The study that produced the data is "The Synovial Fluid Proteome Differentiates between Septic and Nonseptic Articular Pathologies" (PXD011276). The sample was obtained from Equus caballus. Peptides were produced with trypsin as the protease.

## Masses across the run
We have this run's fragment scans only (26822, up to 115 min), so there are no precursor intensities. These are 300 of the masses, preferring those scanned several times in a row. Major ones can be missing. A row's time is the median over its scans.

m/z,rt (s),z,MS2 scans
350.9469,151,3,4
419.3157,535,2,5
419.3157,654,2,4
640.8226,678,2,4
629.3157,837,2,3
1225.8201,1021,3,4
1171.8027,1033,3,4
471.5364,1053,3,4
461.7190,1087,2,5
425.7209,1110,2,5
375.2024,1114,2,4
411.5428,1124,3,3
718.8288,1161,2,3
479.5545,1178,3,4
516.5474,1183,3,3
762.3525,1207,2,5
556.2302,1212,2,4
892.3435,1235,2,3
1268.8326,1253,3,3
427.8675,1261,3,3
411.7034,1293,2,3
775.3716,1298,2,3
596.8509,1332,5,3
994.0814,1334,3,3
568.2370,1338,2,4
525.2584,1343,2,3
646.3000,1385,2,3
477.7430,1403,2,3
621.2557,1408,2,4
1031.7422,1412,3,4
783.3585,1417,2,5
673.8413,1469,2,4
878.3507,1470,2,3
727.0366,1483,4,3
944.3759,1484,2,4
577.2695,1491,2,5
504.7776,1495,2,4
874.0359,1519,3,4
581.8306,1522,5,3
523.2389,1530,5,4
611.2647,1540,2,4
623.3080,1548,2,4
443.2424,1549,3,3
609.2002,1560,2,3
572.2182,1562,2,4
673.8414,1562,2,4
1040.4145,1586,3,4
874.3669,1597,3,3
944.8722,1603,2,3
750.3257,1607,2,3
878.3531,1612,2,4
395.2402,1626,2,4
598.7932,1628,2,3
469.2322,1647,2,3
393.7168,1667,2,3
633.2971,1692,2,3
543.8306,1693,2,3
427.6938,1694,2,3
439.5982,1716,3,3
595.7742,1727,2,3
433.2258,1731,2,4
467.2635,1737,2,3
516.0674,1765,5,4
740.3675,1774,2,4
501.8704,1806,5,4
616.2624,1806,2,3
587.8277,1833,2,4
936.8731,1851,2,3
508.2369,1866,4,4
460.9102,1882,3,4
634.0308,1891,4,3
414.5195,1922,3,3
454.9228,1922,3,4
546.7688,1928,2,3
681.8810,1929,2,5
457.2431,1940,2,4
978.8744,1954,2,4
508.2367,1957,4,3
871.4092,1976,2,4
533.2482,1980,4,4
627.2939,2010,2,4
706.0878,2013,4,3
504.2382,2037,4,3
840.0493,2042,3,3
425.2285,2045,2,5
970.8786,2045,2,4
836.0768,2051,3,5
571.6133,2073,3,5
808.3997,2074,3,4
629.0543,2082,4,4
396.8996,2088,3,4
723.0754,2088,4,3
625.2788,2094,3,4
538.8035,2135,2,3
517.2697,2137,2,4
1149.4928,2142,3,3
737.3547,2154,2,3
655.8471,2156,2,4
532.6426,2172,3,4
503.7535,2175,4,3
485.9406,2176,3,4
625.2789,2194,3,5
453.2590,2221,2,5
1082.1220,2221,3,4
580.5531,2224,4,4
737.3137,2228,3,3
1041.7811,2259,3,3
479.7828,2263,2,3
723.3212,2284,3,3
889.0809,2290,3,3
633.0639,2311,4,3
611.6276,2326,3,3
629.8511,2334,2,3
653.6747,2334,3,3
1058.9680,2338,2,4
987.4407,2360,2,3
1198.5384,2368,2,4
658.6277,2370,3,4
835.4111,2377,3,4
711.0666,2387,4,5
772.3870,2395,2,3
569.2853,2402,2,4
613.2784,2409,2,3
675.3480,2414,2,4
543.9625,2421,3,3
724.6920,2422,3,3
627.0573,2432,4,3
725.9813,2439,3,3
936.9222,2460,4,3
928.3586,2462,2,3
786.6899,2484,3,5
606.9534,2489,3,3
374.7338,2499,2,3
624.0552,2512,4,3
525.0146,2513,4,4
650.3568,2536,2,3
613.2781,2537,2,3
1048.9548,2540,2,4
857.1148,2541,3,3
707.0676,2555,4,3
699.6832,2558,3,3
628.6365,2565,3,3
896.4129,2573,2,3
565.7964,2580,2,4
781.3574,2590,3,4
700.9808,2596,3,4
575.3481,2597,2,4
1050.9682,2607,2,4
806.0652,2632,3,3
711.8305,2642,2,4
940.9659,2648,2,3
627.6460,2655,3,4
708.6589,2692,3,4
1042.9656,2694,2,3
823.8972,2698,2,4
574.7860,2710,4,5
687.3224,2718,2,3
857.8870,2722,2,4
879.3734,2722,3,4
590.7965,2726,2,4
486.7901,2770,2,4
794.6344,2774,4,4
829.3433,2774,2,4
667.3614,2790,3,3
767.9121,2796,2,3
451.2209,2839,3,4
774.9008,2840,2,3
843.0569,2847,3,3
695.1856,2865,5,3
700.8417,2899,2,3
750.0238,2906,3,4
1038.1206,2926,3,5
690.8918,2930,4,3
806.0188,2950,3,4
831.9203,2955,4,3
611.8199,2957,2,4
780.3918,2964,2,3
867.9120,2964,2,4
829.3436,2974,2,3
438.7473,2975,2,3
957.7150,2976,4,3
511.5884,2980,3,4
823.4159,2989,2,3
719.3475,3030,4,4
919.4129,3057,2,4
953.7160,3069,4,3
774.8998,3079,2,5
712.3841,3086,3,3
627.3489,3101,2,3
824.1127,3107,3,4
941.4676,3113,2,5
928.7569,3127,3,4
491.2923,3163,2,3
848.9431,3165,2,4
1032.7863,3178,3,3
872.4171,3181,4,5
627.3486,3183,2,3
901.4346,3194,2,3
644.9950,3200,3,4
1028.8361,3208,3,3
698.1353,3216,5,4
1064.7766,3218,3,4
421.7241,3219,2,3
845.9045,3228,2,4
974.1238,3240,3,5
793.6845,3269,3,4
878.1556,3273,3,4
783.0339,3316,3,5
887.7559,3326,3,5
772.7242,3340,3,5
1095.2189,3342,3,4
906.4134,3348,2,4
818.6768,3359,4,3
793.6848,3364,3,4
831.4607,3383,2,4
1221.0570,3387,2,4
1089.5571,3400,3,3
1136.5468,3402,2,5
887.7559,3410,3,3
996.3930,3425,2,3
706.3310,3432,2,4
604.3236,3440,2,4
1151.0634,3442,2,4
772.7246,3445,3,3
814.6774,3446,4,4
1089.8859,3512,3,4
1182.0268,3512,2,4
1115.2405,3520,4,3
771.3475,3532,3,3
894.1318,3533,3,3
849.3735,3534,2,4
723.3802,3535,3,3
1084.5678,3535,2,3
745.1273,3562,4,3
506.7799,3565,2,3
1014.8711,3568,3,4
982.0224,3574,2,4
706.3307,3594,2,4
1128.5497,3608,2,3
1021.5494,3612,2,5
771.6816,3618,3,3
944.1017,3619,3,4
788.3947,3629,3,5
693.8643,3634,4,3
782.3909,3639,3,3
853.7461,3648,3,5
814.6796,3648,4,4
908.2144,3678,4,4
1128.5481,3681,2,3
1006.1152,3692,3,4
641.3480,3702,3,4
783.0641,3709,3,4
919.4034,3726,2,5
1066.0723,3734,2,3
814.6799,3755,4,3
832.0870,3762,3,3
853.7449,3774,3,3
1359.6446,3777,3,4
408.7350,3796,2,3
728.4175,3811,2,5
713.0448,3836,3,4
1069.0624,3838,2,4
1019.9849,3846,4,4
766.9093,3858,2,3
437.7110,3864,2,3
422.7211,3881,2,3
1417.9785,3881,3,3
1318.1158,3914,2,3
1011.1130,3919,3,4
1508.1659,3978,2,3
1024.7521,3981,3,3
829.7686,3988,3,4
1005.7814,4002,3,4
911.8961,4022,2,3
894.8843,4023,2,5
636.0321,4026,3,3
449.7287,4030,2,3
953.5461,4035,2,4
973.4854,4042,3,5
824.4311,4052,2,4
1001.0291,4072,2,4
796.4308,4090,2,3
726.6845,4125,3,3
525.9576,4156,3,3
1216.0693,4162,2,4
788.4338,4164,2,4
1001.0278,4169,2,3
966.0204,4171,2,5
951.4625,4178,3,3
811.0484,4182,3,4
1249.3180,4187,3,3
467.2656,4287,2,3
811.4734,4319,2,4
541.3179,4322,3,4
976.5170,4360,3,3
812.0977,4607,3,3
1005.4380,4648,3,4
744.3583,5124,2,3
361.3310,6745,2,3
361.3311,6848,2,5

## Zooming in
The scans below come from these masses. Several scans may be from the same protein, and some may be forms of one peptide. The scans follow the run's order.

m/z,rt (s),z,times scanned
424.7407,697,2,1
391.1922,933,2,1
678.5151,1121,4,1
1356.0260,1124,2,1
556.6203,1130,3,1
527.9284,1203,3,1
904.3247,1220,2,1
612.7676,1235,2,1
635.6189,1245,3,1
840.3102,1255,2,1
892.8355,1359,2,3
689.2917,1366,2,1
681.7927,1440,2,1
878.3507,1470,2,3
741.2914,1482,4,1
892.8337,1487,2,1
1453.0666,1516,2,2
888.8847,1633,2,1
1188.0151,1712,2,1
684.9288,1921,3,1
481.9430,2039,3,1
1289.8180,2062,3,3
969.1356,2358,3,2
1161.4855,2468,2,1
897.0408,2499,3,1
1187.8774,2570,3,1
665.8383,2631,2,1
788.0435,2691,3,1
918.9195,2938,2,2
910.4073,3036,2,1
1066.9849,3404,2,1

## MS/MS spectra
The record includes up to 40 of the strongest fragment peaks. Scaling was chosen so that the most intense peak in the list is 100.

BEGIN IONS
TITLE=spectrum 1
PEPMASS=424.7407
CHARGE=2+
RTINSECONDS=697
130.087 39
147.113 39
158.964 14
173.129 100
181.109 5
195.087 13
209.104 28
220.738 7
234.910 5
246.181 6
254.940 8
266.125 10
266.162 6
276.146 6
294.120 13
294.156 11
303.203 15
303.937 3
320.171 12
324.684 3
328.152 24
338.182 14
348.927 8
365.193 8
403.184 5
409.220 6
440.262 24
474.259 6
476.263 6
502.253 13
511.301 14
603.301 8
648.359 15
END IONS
Match: SIHAHGVK (prob. 99%)
Source protein: Ceruloplasmin (CP, F6PQ46)
Peak assignments: 130.087: y1-NH3, 147.113: y1, 173.129: a2, 181.109: int. HA-CO, 195.087: int. HG, 209.104: int. HA, 246.181: y2, 266.125: int. AHG, 294.156: int. HGV, 303.203: y3, 320.171: b3-H2O, 324.684: y6^2+, 338.182: b3, 365.193: int. AHGV, 403.184: int. HAHG, 409.220: b4, 440.262: y4, 511.301: y5, 603.301: b6, 648.359: y6

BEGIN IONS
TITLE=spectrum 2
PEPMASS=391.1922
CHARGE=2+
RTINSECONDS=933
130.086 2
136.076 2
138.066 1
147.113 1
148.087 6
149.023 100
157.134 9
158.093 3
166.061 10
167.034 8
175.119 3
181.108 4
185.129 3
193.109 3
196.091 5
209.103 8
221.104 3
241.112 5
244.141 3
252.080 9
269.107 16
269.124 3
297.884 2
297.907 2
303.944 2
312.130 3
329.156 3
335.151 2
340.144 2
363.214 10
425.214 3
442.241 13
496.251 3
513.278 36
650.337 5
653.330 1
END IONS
Match: MHAIN[Ammonia-loss]GR (prob. 75%)
Source protein: Ceruloplasmin (CP, F6PQ46), if the peptide is right
Peak assignments: 158.093: y1-NH3, 175.119: y1, 241.112: a2, 269.107: b2, 312.130: y3-NH3, 329.156: y3, 340.144: b3, 425.214: y4-NH3, 442.241: y4, 496.251: y5-NH3, 513.278: y5, 650.337: y6

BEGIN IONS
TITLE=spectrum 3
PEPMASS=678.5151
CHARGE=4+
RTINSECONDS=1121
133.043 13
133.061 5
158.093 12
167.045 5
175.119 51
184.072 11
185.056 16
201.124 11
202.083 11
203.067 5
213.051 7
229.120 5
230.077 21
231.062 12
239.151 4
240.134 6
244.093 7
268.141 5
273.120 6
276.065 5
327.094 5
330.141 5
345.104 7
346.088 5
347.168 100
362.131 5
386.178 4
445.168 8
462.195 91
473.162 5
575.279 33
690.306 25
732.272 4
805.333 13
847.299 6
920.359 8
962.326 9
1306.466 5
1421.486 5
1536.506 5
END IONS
Match: NDDQKDTDQDGRGDAC[Carbamidomethyl]DDDIDGDR (prob. 90%)
Source protein: Cartilage oligomeric matrix protein (COMP, F6U3D3)
Peak assignments: 133.043: Imm-C(cam), 158.093: y1-NH3, 175.119: y1, 201.124: int. DI-CO, 202.083: a2, 203.067: int. DD-CO, 213.051: b2-NH3, 229.120: int. DI, 230.077: b2, 231.062: int. DD, 244.093: int. DQ, 273.120: y2-NH3, 276.065: int. C[Carbamidomethyl]D, 327.094: b3-H2O, 330.141: y3-NH3, 345.104: b3, 346.088: int. DDD, 347.168: y3, 386.178: int. DGRG, 445.168: y4-NH3, 462.195: y4, 473.162: b4, 575.279: y5, 690.306: y6, 805.333: y7, 920.359: y8

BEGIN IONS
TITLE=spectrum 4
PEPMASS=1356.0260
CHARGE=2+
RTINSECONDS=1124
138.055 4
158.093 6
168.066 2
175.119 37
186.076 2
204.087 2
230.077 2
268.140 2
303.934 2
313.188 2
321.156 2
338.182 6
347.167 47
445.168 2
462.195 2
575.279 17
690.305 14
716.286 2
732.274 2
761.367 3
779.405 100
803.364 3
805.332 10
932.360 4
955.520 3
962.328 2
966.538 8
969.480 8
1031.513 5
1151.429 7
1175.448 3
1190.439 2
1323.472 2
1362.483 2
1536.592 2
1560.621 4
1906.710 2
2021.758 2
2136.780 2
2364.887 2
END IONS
Same neutral mass as scan 3, at another charge and at about the same time. Shared peaks include scan 3's b2, y1, y3, y4, y5, y6 and y7.
Match: NDDQKDTDQDGRGDAC[Carbamidomethyl]DDDIDGDR (prob. 99%)
Source protein: Cartilage oligomeric matrix protein (COMP, F6U3D3)
Peak assignments: 158.093: y1-NH3, 175.119: y1, 230.077: b2, 347.167: y3, 445.168: y4-NH3, 462.195: y4, 575.279: y5, 690.305: y6, 716.286: b6, 805.332: y7, 932.360: b8, 1151.429: y10, 1175.448: b10, 1323.472: y12, 1536.592: y14, 1560.621: b14, 1906.710: b17, 2136.780: b19, 2364.887: b21

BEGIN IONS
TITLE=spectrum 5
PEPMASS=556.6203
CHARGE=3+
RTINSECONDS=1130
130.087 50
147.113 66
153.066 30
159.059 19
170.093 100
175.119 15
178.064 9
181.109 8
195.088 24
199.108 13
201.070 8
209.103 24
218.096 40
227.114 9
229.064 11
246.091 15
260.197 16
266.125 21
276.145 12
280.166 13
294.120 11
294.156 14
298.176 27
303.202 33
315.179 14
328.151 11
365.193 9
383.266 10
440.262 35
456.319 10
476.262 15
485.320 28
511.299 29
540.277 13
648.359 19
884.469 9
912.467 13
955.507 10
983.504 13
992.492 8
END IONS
Compared with scan 1, this peptide measures about 819.37 Da heavier. Recurring here: that scan's y1, y3, y4, y5 and y6.
Match: NMASRPYSIHAHGVK (prob. 90%)
Source protein: Ceruloplasmin (CP, F6PQ46)
Peak assignments: 130.087: y1-NH3, 147.113: y1, 218.096: a2, 229.064: b2-NH3, 246.091: b2, 266.125: int. AHG, 294.156: int. HGV, 303.202: y3, 315.179: int. ASR, 365.193: int. AHGV, 440.262: y4, 511.299: y5, 648.359: y6

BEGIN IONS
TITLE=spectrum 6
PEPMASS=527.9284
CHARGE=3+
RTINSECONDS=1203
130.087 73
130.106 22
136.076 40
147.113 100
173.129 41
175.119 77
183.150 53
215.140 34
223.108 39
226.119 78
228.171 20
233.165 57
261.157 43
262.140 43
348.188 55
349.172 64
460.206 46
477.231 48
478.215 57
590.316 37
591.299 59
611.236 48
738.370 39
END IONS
Match: VKKDDEEFIESN[Deamidated]K (prob. 95%)
Source protein: Ceruloplasmin (CP, F6PQ46)
Peak assignments: 130.087: y1-NH3, 147.113: y1, 228.171: b2, 262.140: y2, 349.172: y3, 460.206: y4-H2O, 478.215: y4, 591.299: y5, 738.370: y6

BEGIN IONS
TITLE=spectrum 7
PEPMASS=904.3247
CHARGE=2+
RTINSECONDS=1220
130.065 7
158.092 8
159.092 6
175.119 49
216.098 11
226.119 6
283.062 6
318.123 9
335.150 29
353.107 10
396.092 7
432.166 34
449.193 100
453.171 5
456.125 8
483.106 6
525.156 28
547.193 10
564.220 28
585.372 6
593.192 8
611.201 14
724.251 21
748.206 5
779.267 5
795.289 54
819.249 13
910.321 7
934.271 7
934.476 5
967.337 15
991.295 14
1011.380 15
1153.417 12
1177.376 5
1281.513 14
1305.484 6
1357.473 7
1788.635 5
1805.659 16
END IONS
Match: NTDGDKWGDAC[Carbamidomethyl]DNC[Carbamidomethyl]R with an aluminium ion in place of three protons (+23.958 Da) (unlocalised) (prob. 90%)
Source protein: Cartilage oligomeric matrix protein (COMP, F6U3D3)
Peak assignments: 158.092: y1-NH3, 159.092: Imm-W, 175.119: y1, 216.098: b2, 318.123: y2-NH3, 335.150: y2, 432.166: y3-NH3, 449.193: y3, 547.193: y4-NH3, 564.220: y4, 724.251: y5, 795.289: y6, 934.271: y7, 991.295: y8, 1177.376: y9

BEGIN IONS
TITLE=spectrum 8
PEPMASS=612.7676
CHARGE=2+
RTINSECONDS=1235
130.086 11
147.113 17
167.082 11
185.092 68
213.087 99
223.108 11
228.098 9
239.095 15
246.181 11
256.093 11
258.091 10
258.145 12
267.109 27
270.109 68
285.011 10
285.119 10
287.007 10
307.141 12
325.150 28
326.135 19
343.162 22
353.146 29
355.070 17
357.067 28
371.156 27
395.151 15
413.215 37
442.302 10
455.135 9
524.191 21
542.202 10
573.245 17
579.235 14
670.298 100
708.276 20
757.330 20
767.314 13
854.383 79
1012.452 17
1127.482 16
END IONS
Match: PDGTPSPC[Carbamidomethyl]HEK (prob. 99%)
Source protein: Cartilage oligomeric matrix protein (COMP, F6U3D3)
Peak assignments: 130.086: y1-NH3, 147.113: y1, 185.092: a2, 213.087: b2, 258.091: int. PC[Carbamidomethyl], 258.145: y2-H2O, 267.109: int. HE, 270.109: b3, 343.162: a4, 353.146: b4-H2O, 371.156: b4, 395.151: int. PC[Carbamidomethyl]H, 413.215: y3, 524.191: int. PC[Carbamidomethyl]HE, 573.245: y4, 579.235: int. PSPC[Carbamidomethyl]H, 670.298: y5, 708.276: int. PSPC[Carbamidomethyl]HE, 757.330: y6, 854.383: y7, 1012.452: y9, 1127.482: y10

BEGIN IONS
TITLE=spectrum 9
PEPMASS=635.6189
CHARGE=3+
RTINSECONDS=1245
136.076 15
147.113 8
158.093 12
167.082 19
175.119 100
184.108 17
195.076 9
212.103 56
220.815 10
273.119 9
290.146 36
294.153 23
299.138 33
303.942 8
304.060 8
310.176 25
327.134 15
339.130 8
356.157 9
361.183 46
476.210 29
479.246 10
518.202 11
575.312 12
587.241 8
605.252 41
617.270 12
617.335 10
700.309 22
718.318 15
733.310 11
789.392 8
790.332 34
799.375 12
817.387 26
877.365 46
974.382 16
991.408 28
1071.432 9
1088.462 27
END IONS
Match: KDNC[Carbamidomethyl]VTVPNSGQEDADR (prob. 99%)
Source protein: Cartilage oligomeric matrix protein (COMP, F6U3D3)
Peak assignments: 158.093: y1-NH3, 175.119: y1, 184.108: int. PN-CO, 212.103: int. PN, 273.119: y2-NH3, 290.146: y2, 356.157: int. PNSG, 361.183: y3, 476.210: y4, 518.202: b4, 587.241: y5-H2O, 605.252: y5, 617.270: b5, 700.309: b6-H2O, 718.318: b6, 733.310: y6, 789.392: a7, 790.332: y7, 799.375: b7-H2O, 817.387: b7, 877.365: y8, 974.382: y9-NH3, 991.408: y9, 1071.432: y10-NH3, 1088.462: y10

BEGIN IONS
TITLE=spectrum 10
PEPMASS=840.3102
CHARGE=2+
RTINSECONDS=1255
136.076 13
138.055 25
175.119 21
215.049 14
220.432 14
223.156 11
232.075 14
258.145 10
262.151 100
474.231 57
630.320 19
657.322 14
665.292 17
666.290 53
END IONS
Match: AC[Carbamidomethyl]DEDDDNDGVPDSR (prob. 90%)
Source protein: Cartilage oligomeric matrix protein (COMP, F6U3D3)
Peak assignments: 175.119: y1, 232.075: b2, 262.151: y2, 474.231: y4, 630.320: y6

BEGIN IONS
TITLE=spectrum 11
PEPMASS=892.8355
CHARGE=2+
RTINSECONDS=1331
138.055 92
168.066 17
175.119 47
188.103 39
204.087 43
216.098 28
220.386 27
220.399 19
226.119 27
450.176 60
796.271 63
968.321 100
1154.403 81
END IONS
Against scan 7, this peptide measures about 22.98 Da lighter. Shared peaks include that scan's b2 and y1. Moved by the same mass: that scan's y8 to 968.321, y9 to 1154.403.
Match: NTDGDKWGDAC[Carbamidomethyl]DN[Deamidated]C[Carbamidomethyl]R (prob. 85%)
Source protein: Cartilage oligomeric matrix protein (COMP, F6U3D3)
Peak assignments: 175.119: y1, 188.103: a2, 216.098: b2, 450.176: y3, 796.271: y6, 968.321: y8, 1154.403: y9

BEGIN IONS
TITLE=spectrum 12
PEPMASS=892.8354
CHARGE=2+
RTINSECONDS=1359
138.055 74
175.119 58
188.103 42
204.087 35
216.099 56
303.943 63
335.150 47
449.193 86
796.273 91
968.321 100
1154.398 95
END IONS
The same precursor as scan 11 and at about the same time. Recurring here: scan 11's b2, y1, y6, y8 and y9.
Match: NTDGDKWGDAC[Carbamidomethyl]DN[Deamidated]C[Carbamidomethyl]R (prob. 80%)
Source protein: Cartilage oligomeric matrix protein (COMP, F6U3D3), if the peptide is right
Peak assignments: 175.119: y1, 188.103: a2, 216.099: b2, 335.150: y2, 796.273: y6, 968.321: y8, 1154.398: y9

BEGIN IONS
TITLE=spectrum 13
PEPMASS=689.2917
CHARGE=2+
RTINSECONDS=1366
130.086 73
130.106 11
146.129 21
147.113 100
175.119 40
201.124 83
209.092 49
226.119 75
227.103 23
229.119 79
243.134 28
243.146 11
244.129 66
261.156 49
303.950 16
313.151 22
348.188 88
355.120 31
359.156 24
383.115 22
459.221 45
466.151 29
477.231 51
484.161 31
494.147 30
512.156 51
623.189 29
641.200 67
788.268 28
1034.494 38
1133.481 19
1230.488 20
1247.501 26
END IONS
Match: KDDEEFIESNK and an aluminium ion in place of three protons (+23.958 Da), position not fixed by the fragments (prob. 90%)
Source protein: Ceruloplasmin (CP, F6PQ46)
Peak assignments: 130.086: y1-NH3, 147.113: y1, 226.119: b2-H2O, 227.103: b2-NH3, 243.134: int. IE, 243.146: y2-H2O, 244.129: b2, 261.156: y2, 348.188: y3, 359.156: b3, 459.221: y4-H2O, 477.231: y4, 484.161: a4, 494.147: b4-H2O, 512.156: b4, 623.189: b5-H2O, 641.200: b5, 788.268: b6

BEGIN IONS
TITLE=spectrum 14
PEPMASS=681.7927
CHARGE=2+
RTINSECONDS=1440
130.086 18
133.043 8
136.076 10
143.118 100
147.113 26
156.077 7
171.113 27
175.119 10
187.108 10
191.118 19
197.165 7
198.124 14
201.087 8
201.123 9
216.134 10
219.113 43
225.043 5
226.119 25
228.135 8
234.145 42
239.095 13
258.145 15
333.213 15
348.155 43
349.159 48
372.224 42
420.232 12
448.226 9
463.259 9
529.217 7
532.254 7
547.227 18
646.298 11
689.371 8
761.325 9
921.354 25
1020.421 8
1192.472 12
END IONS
Match: GIGDVC[Carbamidomethyl]DNC[Carbamidomethyl]PQK (prob. 99%)
Source protein: Cartilage oligomeric matrix protein (COMP, F6U3D3)
Peak assignments: 130.086: y1-NH3, 133.043: Imm-C(cam), 143.118: a2, 147.113: y1, 171.113: b2, 198.124: int. PQ-CO, 226.119: int. PQ, 228.135: b3, 258.145: y2-NH3, 372.224: y3, 532.254: y4, 646.298: y5, 761.325: y6, 921.354: y7, 1020.421: y8, 1192.472: y10

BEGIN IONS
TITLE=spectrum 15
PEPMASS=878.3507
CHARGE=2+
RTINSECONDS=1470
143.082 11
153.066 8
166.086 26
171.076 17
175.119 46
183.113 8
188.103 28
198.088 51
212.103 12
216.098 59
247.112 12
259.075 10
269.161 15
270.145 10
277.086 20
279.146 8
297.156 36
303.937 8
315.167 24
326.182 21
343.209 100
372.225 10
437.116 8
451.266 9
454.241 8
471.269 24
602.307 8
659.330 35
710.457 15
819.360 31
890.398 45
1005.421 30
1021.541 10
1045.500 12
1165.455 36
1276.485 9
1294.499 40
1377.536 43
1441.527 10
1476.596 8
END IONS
Match: NTVM[Oxidation]EC[Carbamidomethyl]DAC[Carbamidomethyl]GMQPAR (prob. 99%)
Source protein: Cartilage oligomeric matrix protein (COMP, F6U3D3)
Peak assignments: 175.119: y1, 188.103: a2, 198.088: b2-H2O, 216.098: b2, 247.112: int. VM[Oxidation], 259.075: int. M[Oxidation]E-H2O, 277.086: int. M[Oxidation]E, 297.156: b3-H2O, 315.167: b3, 326.182: y3-NH3, 343.209: y3, 437.116: int. M[Oxidation]EC[Carbamidomethyl], 454.241: y4-NH3, 471.269: y4, 602.307: y5, 659.330: y6, 819.360: y7, 890.398: y8, 1005.421: y9, 1165.455: y10, 1276.485: y11-H2O, 1294.499: y11, 1377.536: y12-CH4SO, 1441.527: y12, 1476.596: y13-CH4SO

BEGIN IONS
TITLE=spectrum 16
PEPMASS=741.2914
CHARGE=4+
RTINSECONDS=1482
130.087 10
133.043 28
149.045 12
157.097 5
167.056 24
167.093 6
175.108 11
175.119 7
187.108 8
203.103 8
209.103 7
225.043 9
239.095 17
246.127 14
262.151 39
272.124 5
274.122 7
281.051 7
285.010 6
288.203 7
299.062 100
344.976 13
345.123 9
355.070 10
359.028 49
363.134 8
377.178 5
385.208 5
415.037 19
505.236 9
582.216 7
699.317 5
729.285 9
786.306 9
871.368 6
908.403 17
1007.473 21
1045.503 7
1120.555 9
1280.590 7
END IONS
Match: none found

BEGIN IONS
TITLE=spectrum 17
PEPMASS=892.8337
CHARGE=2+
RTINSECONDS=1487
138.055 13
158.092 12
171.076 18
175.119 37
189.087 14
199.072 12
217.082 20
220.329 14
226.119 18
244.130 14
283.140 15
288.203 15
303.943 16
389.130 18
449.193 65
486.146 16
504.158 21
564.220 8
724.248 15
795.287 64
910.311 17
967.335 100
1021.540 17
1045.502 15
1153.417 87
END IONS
Relative to scan 7, the neutral mass is about 22.98 Da lighter. The peaks in common include scan 7's y1, y3, y4, y5 and y6.
Match: N[Deamidated]TDGDKWGDAC[Carbamidomethyl]DNC[Carbamidomethyl]R (prob. 98%)
Source protein: Cartilage oligomeric matrix protein (COMP, F6U3D3)
Peak assignments: 158.092: y1-NH3, 175.119: y1, 189.087: a2, 199.072: b2-H2O, 217.082: b2, 244.130: int. DK, 389.130: b4, 449.193: y3, 486.146: b5-H2O, 504.158: b5, 564.220: y4, 724.248: y5, 795.287: y6, 910.311: y7, 967.335: y8, 1153.417: y9

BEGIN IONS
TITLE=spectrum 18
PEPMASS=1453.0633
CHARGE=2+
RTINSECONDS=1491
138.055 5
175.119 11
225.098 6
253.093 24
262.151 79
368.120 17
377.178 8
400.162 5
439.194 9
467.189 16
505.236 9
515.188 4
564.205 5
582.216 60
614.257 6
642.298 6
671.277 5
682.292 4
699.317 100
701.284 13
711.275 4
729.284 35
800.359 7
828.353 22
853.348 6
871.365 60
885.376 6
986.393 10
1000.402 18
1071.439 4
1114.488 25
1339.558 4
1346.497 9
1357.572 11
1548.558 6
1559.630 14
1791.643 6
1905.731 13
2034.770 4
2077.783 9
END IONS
Match: DVDHDFVGDAC[Carbamidomethyl]DSDQDKDGDGHQDSR (prob. 99%)
Source protein: Cartilage oligomeric matrix protein (COMP, F6U3D3)
Peak assignments: 175.119: y1, 225.098: int. DH-CO, 253.093: int. DH, 262.151: y2, 368.120: int. DHD, 377.178: y3, 400.162: int. HDF, 439.194: a4, 467.189: b4, 505.236: y4, 515.188: int. DHDF, 564.205: b5-H2O, 582.216: b5, 642.298: y5, 682.292: y6-NH3, 699.317: y6, 711.275: b6-H2O, 729.284: b6, 800.359: a7, 828.353: b7, 853.348: y8-H2O, 871.365: y8, 885.376: b8, 986.393: y9, 1000.402: b9, 1071.439: b10, 1114.488: y10, 1339.558: y12-H2O, 1346.497: b12, 1357.572: y12, 1548.558: b14, 1559.630: y14, 1791.643: b16, 1905.731: y17, 2034.770: b18, 2077.783: y19

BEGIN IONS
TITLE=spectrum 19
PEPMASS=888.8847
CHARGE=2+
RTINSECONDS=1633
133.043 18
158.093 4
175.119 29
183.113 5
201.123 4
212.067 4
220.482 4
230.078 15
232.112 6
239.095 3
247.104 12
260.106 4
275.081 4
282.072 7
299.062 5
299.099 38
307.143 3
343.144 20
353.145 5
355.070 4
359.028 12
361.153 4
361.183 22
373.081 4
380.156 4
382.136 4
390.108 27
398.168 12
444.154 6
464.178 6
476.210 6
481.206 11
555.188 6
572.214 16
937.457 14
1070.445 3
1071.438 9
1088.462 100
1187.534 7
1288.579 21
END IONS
Compared with scan 9, this peptide measures about 128.08 Da lighter. Shared peaks include scan 9's y1, y3, y4 and y10.
Match: DNC[Carbamidomethyl]VTVPNSGQEDADR (prob. 90%)
Source protein: Cartilage oligomeric matrix protein (COMP, F6U3D3)
Peak assignments: 133.043: Imm-C(cam), 158.093: y1-NH3, 175.119: y1, 183.113: int. VT-H2O, 201.123: int. VT, 212.067: b2-H2O, 230.078: b2, 232.112: int. C[Carbamidomethyl]V-CO, 260.106: int. C[Carbamidomethyl]V, 275.081: int. NC[Carbamidomethyl], 343.144: int. C[Carbamidomethyl]VT-H2O, 361.153: int. C[Carbamidomethyl]VT, 361.183: y3, 373.081: b3-NH3, 390.108: b3, 476.210: y4, 572.214: b5-H2O, 1070.445: y10-H2O, 1071.438: y10-NH3, 1088.462: y10, 1187.534: y11, 1288.579: y12

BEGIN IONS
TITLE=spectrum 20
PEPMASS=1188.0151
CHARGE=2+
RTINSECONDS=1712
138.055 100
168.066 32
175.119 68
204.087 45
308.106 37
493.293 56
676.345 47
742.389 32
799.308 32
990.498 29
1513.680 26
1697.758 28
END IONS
Match: FC[Carbamidomethyl]PDGTPSPC[Carbamidomethyl]HEKADC[Carbamidomethyl]VLER (prob. 90%)
Source protein: Cartilage oligomeric matrix protein (COMP, F6U3D3)
Peak assignments: 175.119: y1, 308.106: b2, 676.345: y5, 990.498: y8, 1513.680: y12, 1697.758: y14

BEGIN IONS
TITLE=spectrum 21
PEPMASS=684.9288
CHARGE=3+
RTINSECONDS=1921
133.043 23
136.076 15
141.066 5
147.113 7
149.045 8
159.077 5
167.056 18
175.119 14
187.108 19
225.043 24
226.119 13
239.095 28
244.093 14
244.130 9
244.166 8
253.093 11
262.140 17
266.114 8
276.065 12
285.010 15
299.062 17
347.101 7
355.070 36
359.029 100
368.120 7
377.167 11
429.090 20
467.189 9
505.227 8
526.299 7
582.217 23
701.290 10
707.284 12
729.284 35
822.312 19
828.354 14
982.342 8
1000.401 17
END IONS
Compared with scan 18, this peptide measures about 852.35 Da lighter. Shared peaks include scan 18's b4, b5, b6, b7 and b9. Shifted by that mass: that scan's y10 to 262.140 (y2 here), y12 to 505.227 (y4 here), y14 to 707.284 (y6 here).
Match: DVDHDFVGDAC[Carbamidomethyl]DSDQDKD (prob. 99%)
Source protein: Cartilage oligomeric matrix protein (COMP, F6U3D3)
Peak assignments: 133.043: Imm-C(cam), 187.108: a2, 244.093: int. GDA, 244.130: y2-H2O, 262.140: y2, 347.101: int. DAC[Carbamidomethyl], 368.120: int. DHD, 377.167: y3, 467.189: b4, 505.227: y4, 582.217: b5, 701.290: a6, 707.284: y6, 729.284: b6, 822.312: y7, 828.354: b7, 982.342: y8, 1000.401: b9

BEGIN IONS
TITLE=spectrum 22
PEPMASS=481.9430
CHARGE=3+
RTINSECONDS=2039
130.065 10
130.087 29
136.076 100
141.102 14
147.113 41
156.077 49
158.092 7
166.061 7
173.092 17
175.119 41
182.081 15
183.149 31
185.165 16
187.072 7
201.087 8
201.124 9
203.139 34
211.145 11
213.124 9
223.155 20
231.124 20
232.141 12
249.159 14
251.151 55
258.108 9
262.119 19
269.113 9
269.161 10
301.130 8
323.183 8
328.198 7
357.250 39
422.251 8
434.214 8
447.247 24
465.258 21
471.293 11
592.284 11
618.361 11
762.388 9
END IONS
Match: KH[Carbamidomethyl]YLQVFNPIK (prob. 35%); else [Carbamidomethyl]-KHYLQVFNPIK (prob. 20%); else K[Carbamidomethyl]HYLQVFNPIK (prob. 15%)
The fragments leave the site open.
Source protein: Ceruloplasmin (CP, F6PQ46), if the peptide is right
Peak assignments, taking the likeliest candidate: 130.087: y1-NH3, 136.076: Imm-Y, 147.113: y1, 323.183: b2, 357.250: y3, 471.293: y4, 618.361: y5

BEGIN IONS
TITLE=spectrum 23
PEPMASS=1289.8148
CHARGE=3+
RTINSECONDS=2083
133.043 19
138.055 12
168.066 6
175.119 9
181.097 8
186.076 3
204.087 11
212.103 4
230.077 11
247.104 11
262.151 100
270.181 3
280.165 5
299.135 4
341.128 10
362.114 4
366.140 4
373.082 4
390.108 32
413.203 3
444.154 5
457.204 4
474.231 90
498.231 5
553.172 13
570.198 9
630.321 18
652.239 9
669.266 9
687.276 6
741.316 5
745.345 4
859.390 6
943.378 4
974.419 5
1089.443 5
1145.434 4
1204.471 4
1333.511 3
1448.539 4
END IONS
Against scan 10, this peptide measures about 2187.82 Da heavier. The peaks in common include that scan's y1, y2, y4 and y6.
Match: DNC[Carbamidomethyl]PTVPNSAQQDSDSDGQGDAC[Carbamidomethyl]DEDDDNDGVPDSR (prob. 90%)
Source protein: Cartilage oligomeric matrix protein (COMP, F6U3D3)
Peak assignments: 133.043: Imm-C(cam), 175.119: y1, 212.103: int. PN, 230.077: b2, 262.151: y2, 299.135: int. PNS, 362.114: a3, 373.082: b3-NH3, 390.108: b3, 457.204: y4-NH3, 474.231: y4, 498.231: int. PNSAQ, 570.198: b5-H2O, 630.321: y6, 669.266: b6-H2O, 687.276: b6, 745.345: y7, 859.390: y8, 974.419: y9, 1089.443: y10, 1204.471: y11, 1333.511: y12, 1448.539: y13

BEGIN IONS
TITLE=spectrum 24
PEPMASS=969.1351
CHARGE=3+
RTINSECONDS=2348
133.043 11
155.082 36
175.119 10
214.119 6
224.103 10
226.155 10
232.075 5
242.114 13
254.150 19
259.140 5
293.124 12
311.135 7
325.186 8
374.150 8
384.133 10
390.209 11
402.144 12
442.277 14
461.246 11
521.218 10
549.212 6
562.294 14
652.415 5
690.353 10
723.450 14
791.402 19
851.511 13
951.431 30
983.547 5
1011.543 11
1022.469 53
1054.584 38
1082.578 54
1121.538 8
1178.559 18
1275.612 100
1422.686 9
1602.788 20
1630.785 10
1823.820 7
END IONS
Match: VSVRPLAQC[Carbamidomethyl]APGSC[Carbamidomethyl]FPGVAC[Carbamidomethyl]TQTASGAR (prob. 99%)
Source protein: Cartilage oligomeric matrix protein (COMP, F6U3D3)
Peak assignments: 133.043: Imm-C(cam), 155.082: int. PG, 175.119: y1, 224.103: int. PGS-H2O, 232.075: int. C[Carbamidomethyl]A, 242.114: int. PGS, 254.150: int. PGV, 325.186: int. PGVA, 390.209: y4, 402.144: int. PGSC[Carbamidomethyl], 442.277: b4, 461.246: y5, 549.212: int. PGSC[Carbamidomethyl]F, 562.294: y6, 652.415: b6, 690.353: y7, 723.450: b7, 791.402: y8, 851.511: b8, 951.431: y9, 983.547: a9, 1011.543: b9, 1022.469: y10, 1054.584: a10, 1082.578: b10, 1121.538: y11, 1178.559: y12, 1275.612: y13, 1422.686: y14, 1602.788: a15, 1630.785: b15, 1823.820: y18

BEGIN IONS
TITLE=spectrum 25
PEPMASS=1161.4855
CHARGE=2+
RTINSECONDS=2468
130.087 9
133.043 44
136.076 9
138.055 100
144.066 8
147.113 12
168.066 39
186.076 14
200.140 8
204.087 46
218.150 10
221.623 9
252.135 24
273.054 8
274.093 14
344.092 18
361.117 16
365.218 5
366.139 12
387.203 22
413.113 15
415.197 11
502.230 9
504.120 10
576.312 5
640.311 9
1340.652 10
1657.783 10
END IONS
Match: C[Pyro-carbamidomethyl]EAC[Carbamidomethyl]PPGYSGPTHEGVGM[Oxidation]AFAK (prob. 35%); else C[Pyro-carbamidomethyl]EAC[Carbamidomethyl]PP[Oxidation]GYSGPTHEGVGMAFAK (prob. 5%)
The fragments leave the site open.
Source protein: Cartilage oligomeric matrix protein (COMP, F6U3D3), if the peptide is right
Peak assignments, taking the likeliest candidate: 130.087: y1-NH3, 133.043: Imm-C(cam), 136.076: Imm-Y, 147.113: y1, 200.140: y2-H2O, 218.150: y2, 273.054: b2, 344.092: b3, 365.218: y3, 504.120: b4, 576.312: y6-CH4SO, 640.311: y6, 1340.652: y14-CH4SO

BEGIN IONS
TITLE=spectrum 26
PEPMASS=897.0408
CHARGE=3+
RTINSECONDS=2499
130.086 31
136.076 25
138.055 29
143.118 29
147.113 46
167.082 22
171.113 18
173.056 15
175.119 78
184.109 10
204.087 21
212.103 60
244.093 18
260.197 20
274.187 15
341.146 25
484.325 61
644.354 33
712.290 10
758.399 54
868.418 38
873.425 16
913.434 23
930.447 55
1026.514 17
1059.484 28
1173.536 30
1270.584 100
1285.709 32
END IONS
Match: GIGDAC[Carbamidomethyl]DTDADGDGVPNEGDNC[Carbamidomethyl]PLVR (prob. 90%)
Source protein: Cartilage oligomeric matrix protein (COMP, F6U3D3)
Peak assignments: 143.118: a2, 171.113: b2, 173.056: int. GD, 175.119: y1, 184.109: int. PN-CO, 212.103: int. PN, 244.093: int. NE, 274.187: y2, 341.146: int. PNE, 484.325: y4, 644.354: y5, 758.399: y6, 873.425: y7, 930.447: y8, 1059.484: y9, 1173.536: y10, 1270.584: y11

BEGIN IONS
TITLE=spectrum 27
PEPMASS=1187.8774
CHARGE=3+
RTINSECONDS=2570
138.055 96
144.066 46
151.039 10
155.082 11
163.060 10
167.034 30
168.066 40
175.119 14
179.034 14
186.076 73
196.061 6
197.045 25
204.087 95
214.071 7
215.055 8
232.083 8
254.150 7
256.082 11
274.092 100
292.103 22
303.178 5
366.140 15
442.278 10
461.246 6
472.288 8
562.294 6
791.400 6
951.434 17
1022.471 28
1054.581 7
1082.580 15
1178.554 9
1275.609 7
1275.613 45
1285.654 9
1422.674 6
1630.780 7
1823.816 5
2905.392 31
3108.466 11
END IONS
Match: VSVRPLAQC[Carbamidomethyl]APGSC[Carbamidomethyl]FPGVAC[Carbamidomethyl]TQTASGAR with O-linked sugar of composition HexNAc1Hex1NeuAc1 (+656.228 Da); the site is not settled (prob. 90%)
Source protein: Cartilage oligomeric matrix protein (COMP, F6U3D3)
Peak assignments: 138.055: HexNAc fragment, 144.066: HexNAc fragment, 155.082: int. PG, 168.066: HexNAc-2H2O, 175.119: y1, 186.076: HexNAc-H2O, 204.087: HexNAc, 254.150: int. PGV, 274.092: NeuAc-H2O, 292.103: NeuAc, 303.178: y3, 366.140: HexHexNAc, 442.278: b4, 461.246: y5, 562.294: y6, 791.400: y8, 951.434: y9, 1022.471: y10, 1054.581: a10, 1082.580: b10, 1178.554: y12, 1275.613: y13, 1422.674: y14, 1630.780: b15, 1823.816: y18, 2905.392: Y0, 3108.466: Y1

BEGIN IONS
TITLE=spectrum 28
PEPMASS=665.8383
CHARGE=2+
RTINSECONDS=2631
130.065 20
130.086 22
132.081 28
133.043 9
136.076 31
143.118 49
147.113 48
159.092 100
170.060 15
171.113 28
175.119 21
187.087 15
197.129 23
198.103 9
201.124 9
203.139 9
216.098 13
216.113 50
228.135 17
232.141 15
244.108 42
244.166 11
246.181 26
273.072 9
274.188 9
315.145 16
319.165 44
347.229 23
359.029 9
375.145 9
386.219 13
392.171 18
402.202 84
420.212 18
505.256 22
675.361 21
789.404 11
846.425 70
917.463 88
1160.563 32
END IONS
Match: AVGWAGNGLLC[Carbamidomethyl]GR (prob. 99%)
Source protein: Cartilage oligomeric matrix protein (COMP, F6U3D3)
Peak assignments: 133.043: Imm-C(cam), 143.118: a2, 159.092: Imm-W, 171.113: b2, 175.119: y1, 216.113: int. GW-CO, 228.135: b3, 232.141: y2, 244.108: int. GW, 315.145: int. GWA, 375.145: y3-NH3, 392.171: y3, 505.256: y4, 675.361: y6, 789.404: y7, 846.425: y8, 917.463: y9, 1160.563: y11

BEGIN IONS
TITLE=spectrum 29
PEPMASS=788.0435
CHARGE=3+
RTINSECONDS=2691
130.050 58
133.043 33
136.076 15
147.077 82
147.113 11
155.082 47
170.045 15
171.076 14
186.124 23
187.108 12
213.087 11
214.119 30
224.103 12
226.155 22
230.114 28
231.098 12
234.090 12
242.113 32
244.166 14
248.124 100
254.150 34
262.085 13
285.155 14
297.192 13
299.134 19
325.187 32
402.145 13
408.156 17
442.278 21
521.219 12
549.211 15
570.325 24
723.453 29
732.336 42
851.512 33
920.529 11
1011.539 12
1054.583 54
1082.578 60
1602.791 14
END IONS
Against scan 24, the neutral mass is about 543.27 Da lighter. Shared peaks include scan 24's b4, b7, b8, b9 and b10. Moved by the same mass: scan 24's y7 to 147.077 (y1 here), y8 to 248.124 (y2 here), y9 to 408.156 (y3 here), y13 to 732.336 (y7 here).
Match: VSVRPLAQC[Carbamidomethyl]APGSC[Carbamidomethyl]FPGVAC[Carbamidomethyl]TQ (prob. 90%)
Source protein: Cartilage oligomeric matrix protein (COMP, F6U3D3)
Peak assignments: 130.050: y1-NH3, 133.043: Imm-C(cam), 147.077: y1, 155.082: int. PG, 187.108: b2, 224.103: int. PGS-H2O, 230.114: y2-H2O, 231.098: y2-NH3, 234.090: int. C[Carbamidomethyl]T-CO, 242.113: int. PGS, 248.124: y2, 254.150: int. PGV, 262.085: int. C[Carbamidomethyl]T, 325.187: int. PGVA, 402.145: int. PGSC[Carbamidomethyl], 408.156: y3, 442.278: b4, 549.211: int. PGSC[Carbamidomethyl]F, 723.453: b7, 732.336: y7, 851.512: b8, 1011.539: b9, 1054.583: a10, 1082.578: b10

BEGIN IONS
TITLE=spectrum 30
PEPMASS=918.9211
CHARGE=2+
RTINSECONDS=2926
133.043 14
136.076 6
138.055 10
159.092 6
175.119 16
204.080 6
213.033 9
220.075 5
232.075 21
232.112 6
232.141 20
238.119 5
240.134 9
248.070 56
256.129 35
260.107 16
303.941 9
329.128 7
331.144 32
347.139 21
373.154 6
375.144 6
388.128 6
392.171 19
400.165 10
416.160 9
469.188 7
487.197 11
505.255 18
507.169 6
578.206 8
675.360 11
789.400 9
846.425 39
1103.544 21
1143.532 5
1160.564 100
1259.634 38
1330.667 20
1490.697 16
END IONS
Relative to scan 28, the neutral mass is about 506.17 Da heavier. Shared peaks include that scan's y1, y2, y3, y4, y6, y7, y8 and y11.
Match: SC[Carbamidomethyl]VC[Carbamidomethyl]AVGWAGNGLLC[Carbamidomethyl]GR (prob. 99%)
Source protein: Cartilage oligomeric matrix protein (COMP, F6U3D3)
Peak assignments: 133.043: Imm-C(cam), 159.092: Imm-W, 175.119: y1, 204.080: int. C[Carbamidomethyl]A-CO, 220.075: a2, 232.075: int. C[Carbamidomethyl]A, 232.112: int. C[Carbamidomethyl]V-CO, 232.141: y2, 248.070: b2, 260.107: int. C[Carbamidomethyl]V, 329.128: b3-H2O, 331.144: int. VC[Carbamidomethyl]A, 347.139: b3, 375.144: y3-NH3, 392.171: y3, 505.255: y4, 507.169: b4, 578.206: b5, 675.360: y6, 789.400: y7, 846.425: y8, 1103.544: y10, 1143.532: y11-NH3, 1160.564: y11, 1259.634: y12, 1330.667: y13, 1490.697: y14

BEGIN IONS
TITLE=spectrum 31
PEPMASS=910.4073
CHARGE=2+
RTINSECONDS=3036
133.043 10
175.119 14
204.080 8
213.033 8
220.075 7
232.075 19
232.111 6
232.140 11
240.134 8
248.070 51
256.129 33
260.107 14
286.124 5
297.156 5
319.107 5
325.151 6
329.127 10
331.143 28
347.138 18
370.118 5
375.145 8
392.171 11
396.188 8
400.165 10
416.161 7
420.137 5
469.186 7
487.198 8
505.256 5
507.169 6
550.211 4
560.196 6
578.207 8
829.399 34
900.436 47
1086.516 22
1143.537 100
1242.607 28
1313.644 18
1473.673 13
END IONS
Compared with scan 30, this peptide measures about 17.03 Da lighter. Shared peaks include that scan's b2, b3, b4, b5, y1, y2, y3 and y4. Shifted by that mass: scan 30's y8 to 829.399, y10 to 1086.516, y11 to 1143.537, y12 to 1242.607, y13 to 1313.644.
Match: SC[Carbamidomethyl]VC[Carbamidomethyl]AVGWAGN[Ammonia-loss]GLLC[Carbamidomethyl]GR (prob. 70%)
Source protein: Cartilage oligomeric matrix protein (COMP, F6U3D3), if the peptide is right
Peak assignments: 133.043: Imm-C(cam), 175.119: y1, 204.080: int. C[Carbamidomethyl]A-CO, 220.075: a2, 232.075: int. C[Carbamidomethyl]A, 232.111: int. C[Carbamidomethyl]V-CO, 232.140: y2, 248.070: b2, 260.107: int. C[Carbamidomethyl]V, 325.151: int. GN[Ammonia-loss]GL, 329.127: b3-H2O, 331.143: int. VC[Carbamidomethyl]A, 347.138: b3, 375.145: y3-NH3, 392.171: y3, 420.137: int. C[Carbamidomethyl]VC[Carbamidomethyl], 505.256: y4, 507.169: b4, 550.211: a5, 560.196: b5-H2O, 578.207: b5, 829.399: y8, 900.436: y9, 1086.516: y10, 1143.537: y11, 1242.607: y12, 1313.644: y13, 1473.673: y14

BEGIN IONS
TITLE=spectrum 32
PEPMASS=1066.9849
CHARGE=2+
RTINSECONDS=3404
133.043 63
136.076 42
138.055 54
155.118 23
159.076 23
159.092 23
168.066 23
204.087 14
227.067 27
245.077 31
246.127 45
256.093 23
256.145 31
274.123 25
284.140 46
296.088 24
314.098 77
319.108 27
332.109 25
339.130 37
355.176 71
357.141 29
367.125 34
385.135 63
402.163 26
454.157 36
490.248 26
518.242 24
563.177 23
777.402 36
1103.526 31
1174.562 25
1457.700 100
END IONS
Match: EDSAC[Carbamidomethyl]IPWAYYSTVDQ[Deamidated]VK (prob. 85%)
Source protein: Ceruloplasmin (CP, F6PQ46)
Peak assignments: 133.043: Imm-C(cam), 136.076: Imm-Y, 159.076: int. SA, 159.092: Imm-W, 227.067: b2-H2O, 245.077: b2, 246.127: int. C[Carbamidomethyl]I-CO, 256.145: int. PW-CO, 274.123: int. C[Carbamidomethyl]I, 284.140: int. PW, 314.098: b3-H2O, 319.108: int. SAC[Carbamidomethyl], 332.109: b3, 355.176: int. PWA, 385.135: b4-H2O, 490.248: y4, 518.242: int. PWAY, 563.177: b5, 777.402: y7, 1103.526: y9, 1174.562: y10, 1457.700: y12

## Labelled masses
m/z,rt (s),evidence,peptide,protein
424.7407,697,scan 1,SIHAHGVK,Ceruloplasmin (F6PQ46)
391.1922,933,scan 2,MHAIN[Ammonia-loss]GR (uncertain),"Ceruloplasmin (F6PQ46), if the peptide is right"
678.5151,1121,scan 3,NDDQKDTDQDGRGDAC[Carbamidomethyl]DDDIDGDR,COMP
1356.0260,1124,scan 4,NDDQKDTDQDGRGDAC[Carbamidomethyl]DDDIDGDR,COMP
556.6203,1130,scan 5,NMASRPYSIHAHGVK,Ceruloplasmin (F6PQ46)
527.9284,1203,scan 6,VKKDDEEFIESN[Deamidated]K,Ceruloplasmin (F6PQ46)
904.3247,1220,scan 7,"NTDGDKWGDAC[Carbamidomethyl]DNC[Carbamidomethyl]R and an aluminium ion in place of three protons (+23.958 Da), position not fixed by the fragments",COMP
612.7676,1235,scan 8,PDGTPSPC[Carbamidomethyl]HEK,COMP
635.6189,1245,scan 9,KDNC[Carbamidomethyl]VTVPNSGQEDADR,COMP
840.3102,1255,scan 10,AC[Carbamidomethyl]DEDDDNDGVPDSR,COMP
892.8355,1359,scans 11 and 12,NTDGDKWGDAC[Carbamidomethyl]DN[Deamidated]C[Carbamidomethyl]R,COMP
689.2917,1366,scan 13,KDDEEFIESNK with an aluminium ion in place of three protons (+23.958 Da) (unlocalised),Ceruloplasmin (F6PQ46)
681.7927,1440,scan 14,GIGDVC[Carbamidomethyl]DNC[Carbamidomethyl]PQK,COMP
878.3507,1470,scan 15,NTVM[Oxidation]EC[Carbamidomethyl]DAC[Carbamidomethyl]GMQPAR,COMP
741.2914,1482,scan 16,unknown,-
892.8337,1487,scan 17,N[Deamidated]TDGDKWGDAC[Carbamidomethyl]DNC[Carbamidomethyl]R,COMP
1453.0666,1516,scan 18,DVDHDFVGDAC[Carbamidomethyl]DSDQDKDGDGHQDSR,COMP
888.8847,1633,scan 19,DNC[Carbamidomethyl]VTVPNSGQEDADR,COMP
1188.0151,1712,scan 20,FC[Carbamidomethyl]PDGTPSPC[Carbamidomethyl]HEKADC[Carbamidomethyl]VLER,COMP
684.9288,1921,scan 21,DVDHDFVGDAC[Carbamidomethyl]DSDQDKD,COMP
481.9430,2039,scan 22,KH[Carbamidomethyl]YLQVFNPIK (only a guess),"Ceruloplasmin (F6PQ46), if the peptide is right"
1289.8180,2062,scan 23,DNC[Carbamidomethyl]PTVPNSAQQDSDSDGQGDAC[Carbamidomethyl]DEDDDNDGVPDSR,COMP
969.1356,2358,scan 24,VSVRPLAQC[Carbamidomethyl]APGSC[Carbamidomethyl]FPGVAC[Carbamidomethyl]TQTASGAR,COMP
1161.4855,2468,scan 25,C[Pyro-carbamidomethyl]EAC[Carbamidomethyl]PPGYSGPTHEGVGM[Oxidation]AFAK (only a guess),"COMP, if the peptide is right"
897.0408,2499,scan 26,GIGDAC[Carbamidomethyl]DTDADGDGVPNEGDNC[Carbamidomethyl]PLVR,COMP
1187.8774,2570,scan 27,VSVRPLAQC[Carbamidomethyl]APGSC[Carbamidomethyl]FPGVAC[Carbamidomethyl]TQTASGAR with O-linked sugar of composition HexNAc1Hex1NeuAc1 (+656.228 Da) (unlocalised),COMP
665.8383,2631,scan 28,AVGWAGNGLLC[Carbamidomethyl]GR,COMP
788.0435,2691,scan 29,VSVRPLAQC[Carbamidomethyl]APGSC[Carbamidomethyl]FPGVAC[Carbamidomethyl]TQ,COMP
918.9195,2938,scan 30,SC[Carbamidomethyl]VC[Carbamidomethyl]AVGWAGNGLLC[Carbamidomethyl]GR,COMP
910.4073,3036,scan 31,SC[Carbamidomethyl]VC[Carbamidomethyl]AVGWAGN[Ammonia-loss]GLLC[Carbamidomethyl]GR (uncertain),"COMP, if the peptide is right"
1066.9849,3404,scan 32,EDSAC[Carbamidomethyl]IPWAYYSTVDQ[Deamidated]VK,Ceruloplasmin (F6PQ46)

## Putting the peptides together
- Scans 1, 5, 6, 13 and 32: 5 peptides of Ceruloplasmin (CP, F6PQ46). These scans cover residues 826-840, 868-885 and 943-955 of its 1066 residues. Scans 2 and 22 may belong here too.
- Scans 3, 4, 7, 8, 9, 10, 11, 14, 15, 17, 18, 19, 20, 21, 23, 24, 26, 27, 28, 29 and 30: 17 peptides of Cartilage oligomeric matrix protein (COMP, F6U3D3). These scans cover residues 69-83, 87-114, 232-251, 256-272, 293-309, 311-336, 342-356, 360-383, 406-417 and 424-485 of its 761 residues. Scans 12, 25 and 31 may belong here too.